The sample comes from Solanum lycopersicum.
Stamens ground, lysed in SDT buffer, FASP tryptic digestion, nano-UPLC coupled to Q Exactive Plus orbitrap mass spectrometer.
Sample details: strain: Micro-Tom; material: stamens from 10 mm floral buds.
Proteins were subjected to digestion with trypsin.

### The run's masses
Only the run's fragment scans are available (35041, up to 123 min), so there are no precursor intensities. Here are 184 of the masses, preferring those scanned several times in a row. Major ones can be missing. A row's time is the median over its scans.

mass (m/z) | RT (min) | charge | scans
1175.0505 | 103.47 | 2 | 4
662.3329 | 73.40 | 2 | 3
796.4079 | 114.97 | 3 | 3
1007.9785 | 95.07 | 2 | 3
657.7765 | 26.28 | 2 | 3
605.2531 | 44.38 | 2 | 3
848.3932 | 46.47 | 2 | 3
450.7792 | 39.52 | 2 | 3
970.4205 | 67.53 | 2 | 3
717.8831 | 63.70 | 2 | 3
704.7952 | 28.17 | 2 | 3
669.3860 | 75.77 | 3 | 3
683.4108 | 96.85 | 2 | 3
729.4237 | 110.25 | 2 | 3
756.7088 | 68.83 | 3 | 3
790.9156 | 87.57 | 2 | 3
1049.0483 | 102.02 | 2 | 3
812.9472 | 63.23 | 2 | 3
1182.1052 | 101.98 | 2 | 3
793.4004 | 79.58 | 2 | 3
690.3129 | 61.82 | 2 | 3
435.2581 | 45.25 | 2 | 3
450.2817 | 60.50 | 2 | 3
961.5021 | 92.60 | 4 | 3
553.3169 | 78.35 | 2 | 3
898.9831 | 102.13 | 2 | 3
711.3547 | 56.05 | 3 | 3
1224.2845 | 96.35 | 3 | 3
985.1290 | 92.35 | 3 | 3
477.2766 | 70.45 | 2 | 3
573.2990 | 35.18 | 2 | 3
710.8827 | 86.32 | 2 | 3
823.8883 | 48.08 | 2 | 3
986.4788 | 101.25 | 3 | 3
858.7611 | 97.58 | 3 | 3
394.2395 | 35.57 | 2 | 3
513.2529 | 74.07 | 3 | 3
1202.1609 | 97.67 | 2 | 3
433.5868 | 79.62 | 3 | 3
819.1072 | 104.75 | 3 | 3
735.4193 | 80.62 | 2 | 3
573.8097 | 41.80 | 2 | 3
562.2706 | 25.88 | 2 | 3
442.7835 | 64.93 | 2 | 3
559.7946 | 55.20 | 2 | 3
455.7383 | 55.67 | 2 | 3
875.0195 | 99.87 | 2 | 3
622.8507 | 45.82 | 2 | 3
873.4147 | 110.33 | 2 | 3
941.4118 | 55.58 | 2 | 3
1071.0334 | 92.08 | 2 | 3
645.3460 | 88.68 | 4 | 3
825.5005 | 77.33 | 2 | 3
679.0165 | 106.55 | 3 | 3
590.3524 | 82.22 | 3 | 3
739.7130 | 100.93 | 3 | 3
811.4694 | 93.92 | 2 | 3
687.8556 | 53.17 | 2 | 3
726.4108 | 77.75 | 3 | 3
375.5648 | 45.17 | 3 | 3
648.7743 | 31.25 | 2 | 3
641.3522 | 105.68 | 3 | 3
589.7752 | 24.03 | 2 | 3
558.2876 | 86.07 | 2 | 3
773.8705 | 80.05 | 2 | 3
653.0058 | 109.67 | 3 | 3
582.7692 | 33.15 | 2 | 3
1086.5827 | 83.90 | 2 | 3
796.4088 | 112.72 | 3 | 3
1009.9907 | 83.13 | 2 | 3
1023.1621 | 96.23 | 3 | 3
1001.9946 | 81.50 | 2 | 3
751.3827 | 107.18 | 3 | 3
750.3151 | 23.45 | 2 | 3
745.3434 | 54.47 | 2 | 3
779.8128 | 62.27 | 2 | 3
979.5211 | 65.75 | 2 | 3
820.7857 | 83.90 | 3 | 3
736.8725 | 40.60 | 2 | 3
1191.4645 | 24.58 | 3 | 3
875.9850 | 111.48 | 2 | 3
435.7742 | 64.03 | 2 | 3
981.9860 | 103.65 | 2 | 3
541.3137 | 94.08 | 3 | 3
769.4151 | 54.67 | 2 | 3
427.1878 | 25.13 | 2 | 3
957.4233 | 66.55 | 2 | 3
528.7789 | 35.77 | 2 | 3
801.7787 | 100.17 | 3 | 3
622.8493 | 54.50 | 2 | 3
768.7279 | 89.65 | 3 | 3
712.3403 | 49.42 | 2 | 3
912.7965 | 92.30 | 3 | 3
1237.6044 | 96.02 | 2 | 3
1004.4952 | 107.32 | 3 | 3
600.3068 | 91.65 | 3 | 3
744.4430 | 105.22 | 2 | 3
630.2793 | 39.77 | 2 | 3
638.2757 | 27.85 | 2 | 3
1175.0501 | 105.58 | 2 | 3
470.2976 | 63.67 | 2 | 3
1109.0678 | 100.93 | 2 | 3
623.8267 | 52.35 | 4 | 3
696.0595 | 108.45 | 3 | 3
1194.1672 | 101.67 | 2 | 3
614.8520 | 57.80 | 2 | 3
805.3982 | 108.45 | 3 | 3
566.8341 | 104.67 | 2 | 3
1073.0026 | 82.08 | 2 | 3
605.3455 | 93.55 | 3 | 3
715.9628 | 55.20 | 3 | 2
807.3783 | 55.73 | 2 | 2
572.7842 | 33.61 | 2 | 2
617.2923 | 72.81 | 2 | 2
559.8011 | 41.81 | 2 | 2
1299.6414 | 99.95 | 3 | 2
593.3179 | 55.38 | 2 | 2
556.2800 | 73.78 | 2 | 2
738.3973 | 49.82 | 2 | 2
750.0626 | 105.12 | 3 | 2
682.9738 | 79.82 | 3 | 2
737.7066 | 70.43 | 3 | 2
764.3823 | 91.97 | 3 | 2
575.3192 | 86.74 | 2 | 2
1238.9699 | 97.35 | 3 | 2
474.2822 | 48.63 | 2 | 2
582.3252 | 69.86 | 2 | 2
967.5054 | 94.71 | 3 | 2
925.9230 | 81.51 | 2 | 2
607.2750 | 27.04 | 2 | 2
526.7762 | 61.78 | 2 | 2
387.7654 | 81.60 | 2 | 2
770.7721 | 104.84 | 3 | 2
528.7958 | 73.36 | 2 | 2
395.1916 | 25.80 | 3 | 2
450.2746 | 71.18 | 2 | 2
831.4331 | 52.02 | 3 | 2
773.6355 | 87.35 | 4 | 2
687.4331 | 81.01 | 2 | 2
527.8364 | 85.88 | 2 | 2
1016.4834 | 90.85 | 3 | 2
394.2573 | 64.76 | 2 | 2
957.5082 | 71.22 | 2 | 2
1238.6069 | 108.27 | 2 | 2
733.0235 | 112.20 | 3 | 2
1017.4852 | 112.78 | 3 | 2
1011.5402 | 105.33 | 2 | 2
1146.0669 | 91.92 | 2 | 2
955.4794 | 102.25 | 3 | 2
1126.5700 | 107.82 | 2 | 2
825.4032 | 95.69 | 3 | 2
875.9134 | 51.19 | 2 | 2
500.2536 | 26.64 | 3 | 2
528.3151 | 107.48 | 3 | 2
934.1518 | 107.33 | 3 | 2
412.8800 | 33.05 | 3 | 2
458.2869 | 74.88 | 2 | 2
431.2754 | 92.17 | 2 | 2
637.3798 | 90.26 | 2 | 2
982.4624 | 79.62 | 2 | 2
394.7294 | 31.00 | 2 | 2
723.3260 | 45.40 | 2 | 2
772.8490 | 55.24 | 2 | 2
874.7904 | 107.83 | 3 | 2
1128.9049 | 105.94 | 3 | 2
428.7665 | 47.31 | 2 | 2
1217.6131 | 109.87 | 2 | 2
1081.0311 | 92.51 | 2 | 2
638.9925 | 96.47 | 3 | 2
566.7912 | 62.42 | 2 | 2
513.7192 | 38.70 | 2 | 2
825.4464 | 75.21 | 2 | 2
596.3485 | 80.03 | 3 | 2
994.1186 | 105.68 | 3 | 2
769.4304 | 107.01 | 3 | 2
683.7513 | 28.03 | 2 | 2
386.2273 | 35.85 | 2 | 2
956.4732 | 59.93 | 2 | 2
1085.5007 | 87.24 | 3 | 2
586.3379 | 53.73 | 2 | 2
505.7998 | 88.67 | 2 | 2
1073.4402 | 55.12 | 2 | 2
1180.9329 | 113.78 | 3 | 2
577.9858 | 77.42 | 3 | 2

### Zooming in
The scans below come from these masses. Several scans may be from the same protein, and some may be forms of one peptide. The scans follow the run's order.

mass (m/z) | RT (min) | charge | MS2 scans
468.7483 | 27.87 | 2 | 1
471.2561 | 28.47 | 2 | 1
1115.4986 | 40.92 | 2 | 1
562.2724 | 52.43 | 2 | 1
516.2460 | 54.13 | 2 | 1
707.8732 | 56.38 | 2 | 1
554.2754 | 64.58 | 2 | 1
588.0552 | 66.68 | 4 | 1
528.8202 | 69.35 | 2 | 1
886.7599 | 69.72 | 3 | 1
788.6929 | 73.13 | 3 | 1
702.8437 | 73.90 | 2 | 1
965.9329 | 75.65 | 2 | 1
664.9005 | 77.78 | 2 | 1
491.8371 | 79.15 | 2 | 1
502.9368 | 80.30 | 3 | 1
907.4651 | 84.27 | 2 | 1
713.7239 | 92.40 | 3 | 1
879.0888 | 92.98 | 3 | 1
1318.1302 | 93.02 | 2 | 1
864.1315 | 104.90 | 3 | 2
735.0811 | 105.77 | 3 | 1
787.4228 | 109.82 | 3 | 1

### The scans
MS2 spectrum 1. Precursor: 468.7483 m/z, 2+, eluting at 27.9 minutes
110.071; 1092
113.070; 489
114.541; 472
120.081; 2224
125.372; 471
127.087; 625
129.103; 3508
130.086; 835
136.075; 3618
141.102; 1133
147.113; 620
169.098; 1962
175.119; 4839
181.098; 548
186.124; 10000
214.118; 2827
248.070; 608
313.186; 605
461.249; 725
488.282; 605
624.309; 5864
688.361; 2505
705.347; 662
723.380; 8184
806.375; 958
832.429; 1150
Peak identities:
136.075 → Y immonium
175.119 → y1
186.124 → a2
214.118 → b2
313.186 → b3
461.249 → y4
624.309 → y5
723.380 → y6
Interpretation: NVVYNTAR
Probability correct: 99%
Source protein: Beta-galactosidase (LOC104645427, A0A3Q7ETD3)

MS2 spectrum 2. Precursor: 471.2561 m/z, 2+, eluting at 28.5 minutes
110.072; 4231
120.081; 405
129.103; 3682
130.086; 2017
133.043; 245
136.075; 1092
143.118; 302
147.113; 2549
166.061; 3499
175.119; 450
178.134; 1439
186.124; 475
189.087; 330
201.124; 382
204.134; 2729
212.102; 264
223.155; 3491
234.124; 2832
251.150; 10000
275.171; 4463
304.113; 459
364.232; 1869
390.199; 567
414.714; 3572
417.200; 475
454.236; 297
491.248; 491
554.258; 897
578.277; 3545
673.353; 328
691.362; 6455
Peak identities:
110.072 → H immonium
129.103 → y1-H2O
130.086 → y1-NH3
147.113 → y1
186.124 → y2-H2O
189.087 → internal ST
201.124 → internal LS
204.134 → y2
223.155 → a2
251.150 → b2
275.171 → y3
304.113 → internal STD
364.232 → b3
390.199 → y4
414.714 → y8 2+
417.200 → internal LSTD
491.248 → y5
578.277 → y6
673.353 → y7-H2O
691.362 → y7
Interpretation: LHLSTDAGK
Probability correct: 99%
Source protein: SCP2 domain-containing protein (A0A3Q7G6N7)

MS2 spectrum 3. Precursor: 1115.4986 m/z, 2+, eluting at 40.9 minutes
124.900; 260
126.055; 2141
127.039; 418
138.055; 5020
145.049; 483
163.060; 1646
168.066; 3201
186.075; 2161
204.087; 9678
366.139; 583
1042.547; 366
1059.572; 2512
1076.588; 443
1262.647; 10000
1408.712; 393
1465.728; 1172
Peak identities:
1262.647 → y12
Interpretation: DSDHHDSSSALSEKSNSDALK
Probability correct: 45%
Not ruled out: something unlisted, probability 55%
Source protein: Uncharacterized protein (LOC101254759, A0A3Q7J1F7), if the peptide is right

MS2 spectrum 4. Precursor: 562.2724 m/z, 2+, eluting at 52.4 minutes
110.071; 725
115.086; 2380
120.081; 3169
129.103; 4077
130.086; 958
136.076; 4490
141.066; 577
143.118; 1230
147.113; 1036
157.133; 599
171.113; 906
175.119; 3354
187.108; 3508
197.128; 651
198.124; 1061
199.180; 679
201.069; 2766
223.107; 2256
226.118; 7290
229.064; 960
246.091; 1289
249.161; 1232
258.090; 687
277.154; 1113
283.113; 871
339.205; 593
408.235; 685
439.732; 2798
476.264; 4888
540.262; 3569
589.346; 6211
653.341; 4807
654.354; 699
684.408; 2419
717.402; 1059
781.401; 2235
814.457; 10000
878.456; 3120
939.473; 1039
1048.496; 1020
Peak identities:
120.081 → F immonium
175.119 → y1
229.064 → b2-NH3
246.091 → b2
339.205 → internal PQI
439.732 → y7 2+
476.264 → y4-CH4SO
540.262 → y4
589.346 → y5-CH4SO
653.341 → y5
717.402 → y6-CH4SO
781.401 → y6
814.457 → y7-CH4SO
878.456 → y7
Interpretation: MNPQIAFM[Oxidation]R
Probability correct: 99%
Source protein: SCP2 domain-containing protein (A0A3Q7G6N7)

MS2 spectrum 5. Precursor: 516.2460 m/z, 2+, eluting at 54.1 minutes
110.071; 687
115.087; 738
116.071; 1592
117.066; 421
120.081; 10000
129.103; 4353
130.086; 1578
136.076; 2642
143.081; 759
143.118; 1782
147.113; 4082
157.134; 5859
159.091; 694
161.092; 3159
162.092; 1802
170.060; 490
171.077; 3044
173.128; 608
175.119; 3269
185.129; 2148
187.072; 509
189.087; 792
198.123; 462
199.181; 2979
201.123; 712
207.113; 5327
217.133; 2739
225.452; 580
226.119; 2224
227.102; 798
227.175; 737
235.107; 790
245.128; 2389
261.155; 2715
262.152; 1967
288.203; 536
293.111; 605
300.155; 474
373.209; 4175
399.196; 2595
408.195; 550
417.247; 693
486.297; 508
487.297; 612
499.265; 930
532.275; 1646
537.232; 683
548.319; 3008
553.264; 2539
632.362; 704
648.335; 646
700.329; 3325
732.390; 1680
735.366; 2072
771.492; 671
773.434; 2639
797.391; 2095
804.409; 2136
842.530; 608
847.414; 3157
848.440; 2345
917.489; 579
Peak identities:
120.081 → F immonium
129.103 → y1-H2O
130.086 → y1-NH3
136.076 → Y immonium
147.113 → y1
207.113 → a2
235.107 → b2
261.155 → y2
399.196 → y6 2+
408.195 → internal PFY
537.232 → internal PFYE
553.264 → y4
700.329 → y5
797.391 → y6
Interpretation: FSPFYENK
Probability correct: 98%
Source protein: Peroxin-7 (Q84XK6)

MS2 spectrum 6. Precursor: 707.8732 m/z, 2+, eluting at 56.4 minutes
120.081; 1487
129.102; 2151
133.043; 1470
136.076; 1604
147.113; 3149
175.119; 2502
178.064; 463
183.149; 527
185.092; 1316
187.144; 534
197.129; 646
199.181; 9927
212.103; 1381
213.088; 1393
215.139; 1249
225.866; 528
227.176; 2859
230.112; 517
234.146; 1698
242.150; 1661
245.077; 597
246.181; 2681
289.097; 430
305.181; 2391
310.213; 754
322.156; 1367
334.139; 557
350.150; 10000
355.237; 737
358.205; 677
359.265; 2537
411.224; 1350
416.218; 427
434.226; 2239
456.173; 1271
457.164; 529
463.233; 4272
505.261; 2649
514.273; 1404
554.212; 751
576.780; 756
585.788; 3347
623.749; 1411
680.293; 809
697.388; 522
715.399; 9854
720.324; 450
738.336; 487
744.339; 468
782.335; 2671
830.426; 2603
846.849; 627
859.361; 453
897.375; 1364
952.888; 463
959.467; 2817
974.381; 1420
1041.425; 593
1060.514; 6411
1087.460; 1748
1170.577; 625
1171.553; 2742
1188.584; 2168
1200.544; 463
Peak identities:
129.102 → y1-H2O
147.113 → y1
185.092 → internal DP-CO
199.181 → a2
212.103 → internal QT-H2O
213.088 → internal DP
227.176 → b2
230.112 → internal QT
234.146 → y2
242.150 → internal IQ
245.077 → internal ED
305.181 → y3
355.237 → b3
358.205 → y7 2+
411.224 → internal PLAE
416.218 → y4-H2O
434.226 → y4
505.261 → y5
585.788 → y11-H2O 2+
697.388 → y7-H2O
715.399 → y7
830.426 → y8
959.467 → y9
1060.514 → y10
1170.577 → y11-H2O
1171.553 → y11-NH3
1188.584 → y11
Interpretation: LIQTEDPLAEASK
Probability correct: 99%
Source protein: Uncharacterized protein (LOC101245630, A0A3Q7FV18)

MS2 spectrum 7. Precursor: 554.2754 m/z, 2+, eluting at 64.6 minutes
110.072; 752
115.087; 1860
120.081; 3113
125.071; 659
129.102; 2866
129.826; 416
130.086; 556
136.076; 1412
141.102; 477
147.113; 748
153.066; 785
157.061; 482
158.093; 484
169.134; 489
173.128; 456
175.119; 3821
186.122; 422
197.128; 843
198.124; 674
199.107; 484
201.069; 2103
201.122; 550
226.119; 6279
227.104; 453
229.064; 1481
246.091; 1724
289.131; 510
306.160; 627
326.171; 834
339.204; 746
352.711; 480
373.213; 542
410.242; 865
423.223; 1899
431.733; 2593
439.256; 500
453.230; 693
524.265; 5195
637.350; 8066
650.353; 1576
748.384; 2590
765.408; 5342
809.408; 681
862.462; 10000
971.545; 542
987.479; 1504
Against scan 4, the neutral mass is about 15.99 Da lighter. The peaks in common include scan 4's b2 and y1. Shifted by that mass, divided by the ion's charge: that scan's y4 to 524.265, y5 to 637.350, y6 to 765.408, y7 to 862.462, y7 2+ to 431.733.
Peak identities:
120.081 → F immonium
158.093 → y1-NH3
175.119 → y1
198.124 → internal PQ-CO
226.119 → internal PQ
229.064 → b2-NH3
246.091 → b2
289.131 → y2-NH3
306.160 → y2
339.204 → internal PQI
410.242 → internal PQIA
423.223 → y7-NH3 2+
431.733 → y7 2+
453.230 → y3
524.265 → y4
637.350 → y5
748.384 → y6-NH3
765.408 → y6
862.462 → y7
Interpretation: MNPQIAFMR
Probability correct: 99%
Source protein: SCP2 domain-containing protein (A0A3Q7G6N7)

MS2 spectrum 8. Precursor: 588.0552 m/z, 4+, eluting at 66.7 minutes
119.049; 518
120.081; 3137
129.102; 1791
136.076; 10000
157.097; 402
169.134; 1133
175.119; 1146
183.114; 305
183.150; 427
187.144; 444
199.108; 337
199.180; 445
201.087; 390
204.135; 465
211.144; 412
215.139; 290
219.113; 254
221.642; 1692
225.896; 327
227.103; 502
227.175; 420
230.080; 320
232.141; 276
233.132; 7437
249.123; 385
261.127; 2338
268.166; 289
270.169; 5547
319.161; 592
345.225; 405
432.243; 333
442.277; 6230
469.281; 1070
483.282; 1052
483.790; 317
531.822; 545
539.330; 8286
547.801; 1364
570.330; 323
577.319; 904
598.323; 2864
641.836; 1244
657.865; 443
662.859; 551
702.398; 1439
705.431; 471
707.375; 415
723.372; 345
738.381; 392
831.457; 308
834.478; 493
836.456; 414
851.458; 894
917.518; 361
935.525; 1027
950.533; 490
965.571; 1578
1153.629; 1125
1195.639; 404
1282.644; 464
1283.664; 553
Peak identities: no assignments
Interpretation: no reliable match

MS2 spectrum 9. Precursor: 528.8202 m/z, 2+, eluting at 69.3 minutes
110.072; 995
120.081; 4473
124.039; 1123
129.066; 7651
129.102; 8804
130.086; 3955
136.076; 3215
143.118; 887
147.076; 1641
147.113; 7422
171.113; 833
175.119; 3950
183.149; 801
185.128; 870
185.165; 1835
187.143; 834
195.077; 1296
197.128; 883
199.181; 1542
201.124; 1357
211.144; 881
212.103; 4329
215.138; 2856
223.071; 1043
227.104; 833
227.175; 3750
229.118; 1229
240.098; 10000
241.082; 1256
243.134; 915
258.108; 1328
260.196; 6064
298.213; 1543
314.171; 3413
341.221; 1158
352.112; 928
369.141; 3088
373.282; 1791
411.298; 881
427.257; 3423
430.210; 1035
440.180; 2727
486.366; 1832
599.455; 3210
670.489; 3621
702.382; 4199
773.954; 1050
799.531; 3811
Peak identities:
129.102 → y1-H2O
130.086 → y1-NH3
147.113 → y1
240.098 → b2-H2O
241.082 → b2-NH3
258.108 → b2
260.196 → y2
298.213 → internal ALL
314.171 → internal EAL
369.141 → b3-H2O
373.282 → y3
411.298 → internal ALLI
427.257 → internal EALL
440.180 → b4-H2O
486.366 → y4
599.455 → y5
670.489 → y6
799.531 → y7
Interpretation: EQEALLILK
Probability correct: 99%
Source protein: Uncharacterized protein (LOC101245630, A0A3Q7FV18)

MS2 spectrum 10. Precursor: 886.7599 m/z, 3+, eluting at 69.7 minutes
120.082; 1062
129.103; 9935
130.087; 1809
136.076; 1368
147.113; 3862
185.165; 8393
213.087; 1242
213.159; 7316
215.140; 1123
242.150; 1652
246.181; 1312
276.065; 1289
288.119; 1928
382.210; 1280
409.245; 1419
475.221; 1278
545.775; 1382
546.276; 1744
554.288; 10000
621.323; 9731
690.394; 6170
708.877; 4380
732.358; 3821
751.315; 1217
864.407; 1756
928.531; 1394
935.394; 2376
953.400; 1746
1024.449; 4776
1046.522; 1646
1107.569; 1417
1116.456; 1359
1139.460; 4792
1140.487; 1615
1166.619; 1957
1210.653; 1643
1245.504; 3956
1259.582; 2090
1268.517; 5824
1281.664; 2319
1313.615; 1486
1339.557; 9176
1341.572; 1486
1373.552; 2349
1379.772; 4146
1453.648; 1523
Peak identities: no assignments
Interpretation: no confident match

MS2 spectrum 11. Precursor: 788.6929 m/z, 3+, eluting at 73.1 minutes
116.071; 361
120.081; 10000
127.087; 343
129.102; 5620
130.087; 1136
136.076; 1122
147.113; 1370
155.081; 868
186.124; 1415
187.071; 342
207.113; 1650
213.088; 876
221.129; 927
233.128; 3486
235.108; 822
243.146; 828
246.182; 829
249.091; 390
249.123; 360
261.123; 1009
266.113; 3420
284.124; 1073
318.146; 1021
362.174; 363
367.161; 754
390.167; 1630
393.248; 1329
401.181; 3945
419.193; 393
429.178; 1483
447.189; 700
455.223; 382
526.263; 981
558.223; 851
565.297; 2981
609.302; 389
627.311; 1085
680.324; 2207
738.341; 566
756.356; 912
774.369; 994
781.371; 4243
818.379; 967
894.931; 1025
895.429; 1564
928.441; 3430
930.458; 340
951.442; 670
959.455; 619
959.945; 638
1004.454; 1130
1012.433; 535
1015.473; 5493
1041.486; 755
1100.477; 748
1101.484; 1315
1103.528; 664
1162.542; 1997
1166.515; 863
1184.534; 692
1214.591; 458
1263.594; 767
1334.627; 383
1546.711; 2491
Peak identities:
120.081 → F immonium
127.087 → internal GP-CO
129.102 → y1-H2O
130.087 → y1-NH3
136.076 → Y immonium
147.113 → y1
155.081 → internal GP
186.124 → internal GK
187.071 → b2
207.113 → internal FS-CO
213.088 → internal PD
221.129 → internal TF-CO
233.128 → internal PY-CO
235.108 → internal FS
243.146 → internal GGK
246.182 → y2
249.123 → internal TF
261.123 → internal PY
266.113 → b3-H2O
284.124 → b3
318.146 → internal GPY
362.174 → internal DFV
390.167 → internal PYE
393.248 → y3
401.181 → b8-NH3 2+
419.193 → a4
429.178 → b4-H2O
447.189 → b4
558.223 → b5-H2O
565.297 → y5
680.324 → y6
781.371 → y7
818.379 → b8
894.931 → y17 2+
895.429 → y17 2+ M+1
928.441 → y8
959.455 → y18 2+
1012.433 → b10-H2O
1015.473 → y9
1100.477 → b21-H2O 2+
1101.484 → b11
1162.542 → y10
1184.534 → b12-H2O
1263.594 → y11
1334.627 → y12
1546.711 → y14
Interpretation: EGPYEGGKPDATFSFTDGDFVK
Probability correct: 99%
Source protein: SCP2 domain-containing protein (A0A3Q7G6N7)

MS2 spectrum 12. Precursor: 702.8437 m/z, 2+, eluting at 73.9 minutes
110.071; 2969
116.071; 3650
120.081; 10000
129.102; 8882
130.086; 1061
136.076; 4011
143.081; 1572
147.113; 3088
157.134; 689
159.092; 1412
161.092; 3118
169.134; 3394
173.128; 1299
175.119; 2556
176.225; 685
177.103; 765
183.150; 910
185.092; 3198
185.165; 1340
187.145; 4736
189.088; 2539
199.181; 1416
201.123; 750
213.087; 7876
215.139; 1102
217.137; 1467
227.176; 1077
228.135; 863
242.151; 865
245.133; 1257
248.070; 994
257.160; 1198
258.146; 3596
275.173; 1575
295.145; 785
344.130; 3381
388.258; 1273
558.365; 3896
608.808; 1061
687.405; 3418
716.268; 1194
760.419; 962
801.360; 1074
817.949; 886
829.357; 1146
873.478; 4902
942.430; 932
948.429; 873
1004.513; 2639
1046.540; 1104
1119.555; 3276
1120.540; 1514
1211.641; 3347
Peak identities:
129.102 → y1-H2O
130.086 → y1-NH3
147.113 → y1
159.092 → W immonium
161.092 → a2
189.088 → b2
257.160 → y2-H2O
258.146 → a3
275.173 → y2
344.130 → internal PDM
388.258 → y3
558.365 → y5
608.808 → y10 2+
687.405 → y6
873.478 → y7
1004.513 → y8
1119.555 → y9
Interpretation: STPDMWEGIIQK
Probability correct: 99%
Source protein: Beta-galactosidase (LOC104645427, A0A3Q7ETD3)

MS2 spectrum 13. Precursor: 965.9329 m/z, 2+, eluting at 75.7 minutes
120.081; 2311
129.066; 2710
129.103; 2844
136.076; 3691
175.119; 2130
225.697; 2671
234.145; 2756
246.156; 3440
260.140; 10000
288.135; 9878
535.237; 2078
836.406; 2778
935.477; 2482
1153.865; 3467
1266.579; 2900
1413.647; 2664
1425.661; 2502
Peak identities:
120.081 → F immonium
129.103 → y1-H2O
234.145 → y2
260.140 → a2
288.135 → b2
535.237 → y5
836.406 → y8
935.477 → y9
1266.579 → y12
1413.647 → y13
Interpretation: TWETFSEDVSTIDADSK
Probability correct: 90%
Source protein: Beta-galactosidase (LOC104645427, A0A3Q7ETD3)

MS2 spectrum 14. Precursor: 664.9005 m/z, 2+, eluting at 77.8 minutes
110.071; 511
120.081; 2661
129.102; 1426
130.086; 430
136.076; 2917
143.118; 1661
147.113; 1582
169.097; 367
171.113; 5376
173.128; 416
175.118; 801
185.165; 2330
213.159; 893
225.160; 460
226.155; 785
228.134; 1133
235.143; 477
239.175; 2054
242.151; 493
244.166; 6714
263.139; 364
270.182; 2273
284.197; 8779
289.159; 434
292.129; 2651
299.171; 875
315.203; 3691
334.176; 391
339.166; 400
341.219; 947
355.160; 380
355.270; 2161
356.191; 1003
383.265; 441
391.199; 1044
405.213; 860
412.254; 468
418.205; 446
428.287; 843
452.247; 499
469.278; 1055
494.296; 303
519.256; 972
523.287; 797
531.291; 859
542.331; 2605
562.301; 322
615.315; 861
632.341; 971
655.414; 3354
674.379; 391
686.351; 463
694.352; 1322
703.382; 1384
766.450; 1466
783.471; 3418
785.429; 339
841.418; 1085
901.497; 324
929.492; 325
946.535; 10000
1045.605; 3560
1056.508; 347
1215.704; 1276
Peak identities:
129.102 → y1-H2O
130.086 → y1-NH3
136.076 → Y immonium
143.118 → a2
147.113 → y1
169.097 → internal AP
171.113 → b2
185.165 → internal LV-CO
213.159 → internal LV
226.155 → y2-H2O
228.134 → internal IN
235.143 → internal VY-CO
242.151 → internal QI
244.166 → y2
263.139 → internal VY
270.182 → internal GLV
284.197 → b3
292.129 → internal YQ
299.171 → internal NIA
315.203 → y3
341.219 → internal INI
355.270 → a4
356.191 → internal QIN
383.265 → b4
391.199 → internal VYQ
405.213 → internal YQI
412.254 → internal INIA
428.287 → y4
469.278 → internal QINI
519.256 → internal YQIN
542.331 → y5
655.414 → y6
766.450 → y7-NH3
783.471 → y7
946.535 → y8
1045.605 → y9
1215.704 → y11
Interpretation: IGLVYQINIAPK
Probability correct: 99%
Source protein: SCP2 domain-containing protein (A0A3Q7G6N7)
Apparently also in the isolation window: QGDVYTISAGSAFYLENR, charge 3, m/z 664.32; its peaks: y1 175.118, y3 418.205, y4 531.291, y5 694.352, y6 841.418, y9 1056.508

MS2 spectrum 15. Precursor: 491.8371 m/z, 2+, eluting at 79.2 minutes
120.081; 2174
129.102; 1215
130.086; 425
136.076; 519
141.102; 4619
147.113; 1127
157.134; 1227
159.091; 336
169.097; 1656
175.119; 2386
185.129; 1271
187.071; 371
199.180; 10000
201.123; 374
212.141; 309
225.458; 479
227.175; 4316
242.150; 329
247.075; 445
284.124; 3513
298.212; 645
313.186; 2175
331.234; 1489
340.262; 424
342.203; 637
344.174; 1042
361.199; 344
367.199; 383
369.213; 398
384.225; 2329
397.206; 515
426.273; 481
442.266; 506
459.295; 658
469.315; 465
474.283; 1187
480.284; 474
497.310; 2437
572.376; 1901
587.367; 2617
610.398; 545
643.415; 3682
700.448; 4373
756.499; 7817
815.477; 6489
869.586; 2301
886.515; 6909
Peak identities:
129.102 → y1-H2O
130.086 → y1-NH3
147.113 → y1
199.180 → a2
227.175 → b2
298.212 → internal LLA
313.186 → internal ALQ
331.234 → y3
340.262 → b3
384.225 → internal ALQA
426.273 → internal LALQ
442.266 → y4-NH3
459.295 → y4
572.376 → y5
643.415 → y6
756.499 → y7
869.586 → y8
Interpretation: ILLALQAIK
Probability correct: 99%
Source protein: Uncharacterized protein (LOC101245630, A0A3Q7FV18)

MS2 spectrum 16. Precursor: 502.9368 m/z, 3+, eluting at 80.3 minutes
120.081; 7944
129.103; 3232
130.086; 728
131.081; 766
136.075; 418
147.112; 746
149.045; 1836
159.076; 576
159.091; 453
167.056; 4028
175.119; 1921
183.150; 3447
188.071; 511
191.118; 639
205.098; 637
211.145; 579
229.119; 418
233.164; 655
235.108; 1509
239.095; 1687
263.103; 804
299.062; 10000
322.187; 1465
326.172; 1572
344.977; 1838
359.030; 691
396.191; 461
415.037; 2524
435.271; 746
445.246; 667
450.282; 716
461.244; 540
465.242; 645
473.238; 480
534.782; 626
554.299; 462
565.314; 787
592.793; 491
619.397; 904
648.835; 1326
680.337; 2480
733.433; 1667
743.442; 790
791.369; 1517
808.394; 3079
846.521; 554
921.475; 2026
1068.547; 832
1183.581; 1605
Peak identities:
120.081 → F immonium
175.119 → y1
183.150 → a2
211.145 → b2
229.119 → internal LD
235.108 → internal DF-CO
263.103 → internal DF
322.187 → y2
326.172 → internal PLD
396.191 → y6-NH3 2+
450.282 → y3
461.244 → y7 2+
465.242 → y11 3+
473.238 → internal PLDF
534.782 → y8 2+
565.314 → y4
648.835 → y10 2+
680.337 → y5
791.369 → y6-NH3
808.394 → y6
921.475 → y7
1068.547 → y8
1183.581 → y9
Interpretation: IPLDFLQDDKFR
Probability correct: 99%
Source protein: Uncharacterized protein (LOC101245630, A0A3Q7FV18)
Apparently also in the isolation window: SALNALLFR, charge 2, m/z 502.80; its peaks: b2 159.076, y3 435.271, y5 619.397, y6 733.433, y7 846.521

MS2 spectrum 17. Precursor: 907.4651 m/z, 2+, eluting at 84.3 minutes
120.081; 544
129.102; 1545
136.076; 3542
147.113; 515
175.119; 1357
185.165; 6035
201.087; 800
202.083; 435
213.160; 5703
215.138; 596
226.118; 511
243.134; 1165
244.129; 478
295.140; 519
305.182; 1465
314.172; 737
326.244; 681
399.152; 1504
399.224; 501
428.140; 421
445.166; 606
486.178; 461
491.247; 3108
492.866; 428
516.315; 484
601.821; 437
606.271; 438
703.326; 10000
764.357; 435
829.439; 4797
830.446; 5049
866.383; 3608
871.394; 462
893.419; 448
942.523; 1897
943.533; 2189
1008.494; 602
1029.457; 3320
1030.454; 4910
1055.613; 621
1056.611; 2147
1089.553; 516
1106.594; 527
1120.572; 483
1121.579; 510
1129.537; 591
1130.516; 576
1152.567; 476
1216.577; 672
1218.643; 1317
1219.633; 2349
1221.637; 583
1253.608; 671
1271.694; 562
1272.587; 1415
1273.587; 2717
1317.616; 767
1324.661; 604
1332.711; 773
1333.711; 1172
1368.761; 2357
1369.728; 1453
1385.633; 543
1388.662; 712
Peak identities: no assignments
Interpretation: not identified
Several fragments fit a peptide of similar m/z: IVLEGVDKYSNLIGSVYYPDGESAK, charge 3, m/z 906.13; its peaks: y1 147.113, b2 213.160, y3 305.182, b3 326.244, y5 491.247, y6 606.271, y7 703.326, y8 866.383, y9 1029.457, b11 1218.643

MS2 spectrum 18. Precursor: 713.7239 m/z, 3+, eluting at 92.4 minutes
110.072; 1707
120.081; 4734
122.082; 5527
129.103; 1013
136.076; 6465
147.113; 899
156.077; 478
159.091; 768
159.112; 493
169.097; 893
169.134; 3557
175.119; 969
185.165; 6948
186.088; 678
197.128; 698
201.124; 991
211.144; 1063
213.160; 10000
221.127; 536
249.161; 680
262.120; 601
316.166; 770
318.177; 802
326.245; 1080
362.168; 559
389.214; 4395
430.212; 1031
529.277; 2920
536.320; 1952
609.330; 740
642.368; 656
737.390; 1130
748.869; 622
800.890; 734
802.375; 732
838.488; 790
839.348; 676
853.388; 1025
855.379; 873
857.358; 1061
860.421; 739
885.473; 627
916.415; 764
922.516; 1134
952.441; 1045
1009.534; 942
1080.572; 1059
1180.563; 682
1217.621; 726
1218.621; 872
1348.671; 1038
Peak identities: no assignments
Interpretation: no confident match

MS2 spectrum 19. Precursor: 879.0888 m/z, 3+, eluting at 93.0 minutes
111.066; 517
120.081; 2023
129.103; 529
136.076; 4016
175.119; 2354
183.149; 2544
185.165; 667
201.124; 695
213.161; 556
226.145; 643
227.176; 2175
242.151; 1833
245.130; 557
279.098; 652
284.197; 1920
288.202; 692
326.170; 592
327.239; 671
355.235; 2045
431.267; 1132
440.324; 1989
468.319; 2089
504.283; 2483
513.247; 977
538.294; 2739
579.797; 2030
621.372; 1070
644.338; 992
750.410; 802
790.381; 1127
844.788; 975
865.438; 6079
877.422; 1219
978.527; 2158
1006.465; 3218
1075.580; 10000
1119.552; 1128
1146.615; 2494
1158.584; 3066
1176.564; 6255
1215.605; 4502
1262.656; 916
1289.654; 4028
Peak identities:
120.081 → F immonium
136.076 → Y immonium
175.119 → y1
245.130 → internal PF
279.098 → internal YD
284.197 → internal GLI
288.202 → y2
326.170 → internal PID
513.247 → b6-H2O
538.294 → y9 2+
621.372 → y5
644.338 → b7
750.410 → y6
865.438 → y7
978.527 → y8
1075.580 → y9
1146.615 → y10
Interpretation: TAGGPFITTSYDYDAPIDEYGLIR
Probability correct: 90%
Source protein: Beta-galactosidase (LOC104645427, A0A3Q7ETD3)
Apparently also in the isolation window: LLAGLLGIESGQDAMIR, charge 2, m/z 878.98; its peaks: b2 227.176, b4 355.235, b5 468.319, y8 877.422, y9 1006.465, y10 1119.552, y11 1176.564, y12 1289.654

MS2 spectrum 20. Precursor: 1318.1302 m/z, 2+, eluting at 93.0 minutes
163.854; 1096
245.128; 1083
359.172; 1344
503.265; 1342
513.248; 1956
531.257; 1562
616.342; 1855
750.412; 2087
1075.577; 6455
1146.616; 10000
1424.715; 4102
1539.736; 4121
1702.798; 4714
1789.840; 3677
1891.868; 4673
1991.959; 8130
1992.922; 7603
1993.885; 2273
The same neutral mass as scan 19, at another charge and at about the same time. Recurring here: that scan's y6, y9 and y10.
Peak identities:
245.128 → internal PF
359.172 → internal GGPF
503.265 → a6
513.248 → b6-H2O
531.257 → b6
750.412 → y6
1075.577 → y9
1146.616 → y10
1424.715 → y12
1539.736 → y13
1702.798 → y14
1789.840 → y15
Interpretation: TAGGPFITTSYDYDAPIDEYGLIR
Probability correct: 90%
Source protein: Beta-galactosidase (LOC104645427, A0A3Q7ETD3)

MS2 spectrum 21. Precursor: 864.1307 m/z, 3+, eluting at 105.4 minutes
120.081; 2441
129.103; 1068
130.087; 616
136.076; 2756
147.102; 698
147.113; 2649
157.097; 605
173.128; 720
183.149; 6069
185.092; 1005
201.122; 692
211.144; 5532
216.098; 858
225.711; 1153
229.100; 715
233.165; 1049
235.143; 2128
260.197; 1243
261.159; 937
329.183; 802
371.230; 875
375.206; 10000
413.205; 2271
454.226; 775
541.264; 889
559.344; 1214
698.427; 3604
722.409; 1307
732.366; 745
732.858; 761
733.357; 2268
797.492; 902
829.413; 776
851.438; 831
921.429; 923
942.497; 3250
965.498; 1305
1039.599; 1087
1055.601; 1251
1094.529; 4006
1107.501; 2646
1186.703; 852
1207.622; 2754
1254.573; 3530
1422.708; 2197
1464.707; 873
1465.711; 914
Peak identities:
120.081 → F immonium
129.103 → y1-H2O
130.087 → y1-NH3
136.076 → Y immonium
147.113 → y1
233.165 → a2
260.197 → y2
261.159 → b2
329.183 → internal LSQ
371.230 → y3-H2O
559.344 → y5
722.409 → y6
732.366 → b7
829.413 → b8
851.438 → y7
942.497 → b9
965.498 → y8
1055.601 → b10
1094.529 → y9
1207.622 → y10
1422.708 → y12
Interpretation: LFQTQGGPIILSQIENEYGLEIK
Probability correct: 99%
Source protein: Beta-galactosidase (LOC104645427, A0A3Q7ETD3)

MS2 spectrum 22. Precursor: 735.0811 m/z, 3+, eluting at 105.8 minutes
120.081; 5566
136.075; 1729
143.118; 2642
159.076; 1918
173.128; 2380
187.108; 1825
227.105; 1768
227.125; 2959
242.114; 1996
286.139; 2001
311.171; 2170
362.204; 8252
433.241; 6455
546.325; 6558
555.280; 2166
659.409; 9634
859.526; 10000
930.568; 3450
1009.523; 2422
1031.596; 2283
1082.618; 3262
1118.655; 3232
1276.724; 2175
Peak identities:
159.076 → a2
187.108 → internal VS
286.139 → b3
362.204 → y4
433.241 → y5
546.325 → y6
555.280 → b6-H2O
659.409 → y7
859.526 → y9
930.568 → y10
1031.596 → y11
1118.655 → y12
1276.724 → y14
Interpretation: ADVSTVALGISASTASIILAGGTK
Probability correct: 90%
Source protein: ATP-dependent Clp protease proteolytic subunit (LOC101267919, A0A3Q7HRB1)

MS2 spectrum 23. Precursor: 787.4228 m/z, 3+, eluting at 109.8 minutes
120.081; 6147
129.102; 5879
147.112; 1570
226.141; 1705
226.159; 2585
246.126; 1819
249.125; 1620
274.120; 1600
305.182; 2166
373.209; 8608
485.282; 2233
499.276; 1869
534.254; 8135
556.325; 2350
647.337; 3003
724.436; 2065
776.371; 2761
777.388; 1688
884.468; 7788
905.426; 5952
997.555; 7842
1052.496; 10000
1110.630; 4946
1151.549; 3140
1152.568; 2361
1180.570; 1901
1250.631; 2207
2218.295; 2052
Peak identities:
120.081 → F immonium
129.102 → y1-H2O
147.112 → y1
246.126 → a2
274.120 → b2
305.182 → y3
499.276 → b9 2+
534.254 → y6
647.337 → y7
776.371 → y8
884.468 → b8
905.426 → y9
997.555 → b9
1052.496 → y10
1110.630 → b10
1151.549 → y11
1250.631 → y12
Interpretation: SWLKPTGNLLVVFEEIGGDASK
Probability correct: 99%
Source protein: Beta-galactosidase (LOC104645427, A0A3Q7ETD3)

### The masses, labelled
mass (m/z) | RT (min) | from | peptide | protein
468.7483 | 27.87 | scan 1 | NVVYNTAR | Beta-galactosidase (A0A3Q7ETD3)
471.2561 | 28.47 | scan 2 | LHLSTDAGK | SCP2 domain-containing protein (A0A3Q7G6N7)
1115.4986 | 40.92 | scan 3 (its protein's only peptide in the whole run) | DSDHHDSSSALSEKSNSDALK (only a guess) | Uncharacterized protein (A0A3Q7J1F7), if the peptide is right (rests on one peptide)
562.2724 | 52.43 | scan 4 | MNPQIAFM[Oxidation]R | SCP2 domain-containing protein (A0A3Q7G6N7)
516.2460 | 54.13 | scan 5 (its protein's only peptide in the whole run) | FSPFYENK | Peroxin-7 (Q84XK6) (rests on one peptide)
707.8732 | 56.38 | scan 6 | LIQTEDPLAEASK | Uncharacterized protein (A0A3Q7FV18)
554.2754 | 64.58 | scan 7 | MNPQIAFMR | SCP2 domain-containing protein (A0A3Q7G6N7)
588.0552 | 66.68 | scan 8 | unknown | -
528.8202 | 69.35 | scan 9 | EQEALLILK | Uncharacterized protein (A0A3Q7FV18)
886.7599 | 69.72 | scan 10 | unknown | -
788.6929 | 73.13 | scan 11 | EGPYEGGKPDATFSFTDGDFVK | SCP2 domain-containing protein (A0A3Q7G6N7)
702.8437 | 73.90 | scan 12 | STPDMWEGIIQK | Beta-galactosidase (A0A3Q7ETD3)
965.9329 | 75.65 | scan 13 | TWETFSEDVSTIDADSK | Beta-galactosidase (A0A3Q7ETD3)
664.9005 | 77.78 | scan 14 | IGLVYQINIAPK | SCP2 domain-containing protein (A0A3Q7G6N7)
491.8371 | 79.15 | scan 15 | ILLALQAIK | Uncharacterized protein (A0A3Q7FV18)
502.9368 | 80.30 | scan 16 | IPLDFLQDDKFR | Uncharacterized protein (A0A3Q7FV18)
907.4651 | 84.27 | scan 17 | unknown | -
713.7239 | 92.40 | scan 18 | unknown | -
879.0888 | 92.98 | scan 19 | TAGGPFITTSYDYDAPIDEYGLIR | Beta-galactosidase (A0A3Q7ETD3)
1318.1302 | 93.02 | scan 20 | TAGGPFITTSYDYDAPIDEYGLIR | Beta-galactosidase (A0A3Q7ETD3)
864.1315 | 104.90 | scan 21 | LFQTQGGPIILSQIENEYGLEIK | Beta-galactosidase (A0A3Q7ETD3)
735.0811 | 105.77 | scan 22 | ADVSTVALGISASTASIILAGGTK | ATP-dependent Clp protease proteolytic subunit (A0A3Q7HRB1)
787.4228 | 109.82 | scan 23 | SWLKPTGNLLVVFEEIGGDASK | Beta-galactosidase (A0A3Q7ETD3)

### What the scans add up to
- Scans 1, 12, 13, 19, 20, 21 and 23: 6 peptides of Beta-galactosidase (LOC104645427, A0A3Q7ETD3). These scans cover residues 51-62, 165-187, 300-323, 407-414, 433-449 and 695-716 of its 727 residues.
- Scans 2, 4, 7, 11 and 14: 4 peptides of SCP2 domain-containing protein (A0A3Q7G6N7). These scans cover residues 19-27, 33-44, 64-85 and 91-99 of its 125 residues.
- Scans 6, 9, 15 and 16: 4 peptides of Uncharacterized protein (LOC101245630, A0A3Q7FV18). These scans cover residues 227-235, 304-315, 646-658 and 687-695 of its 897 residues.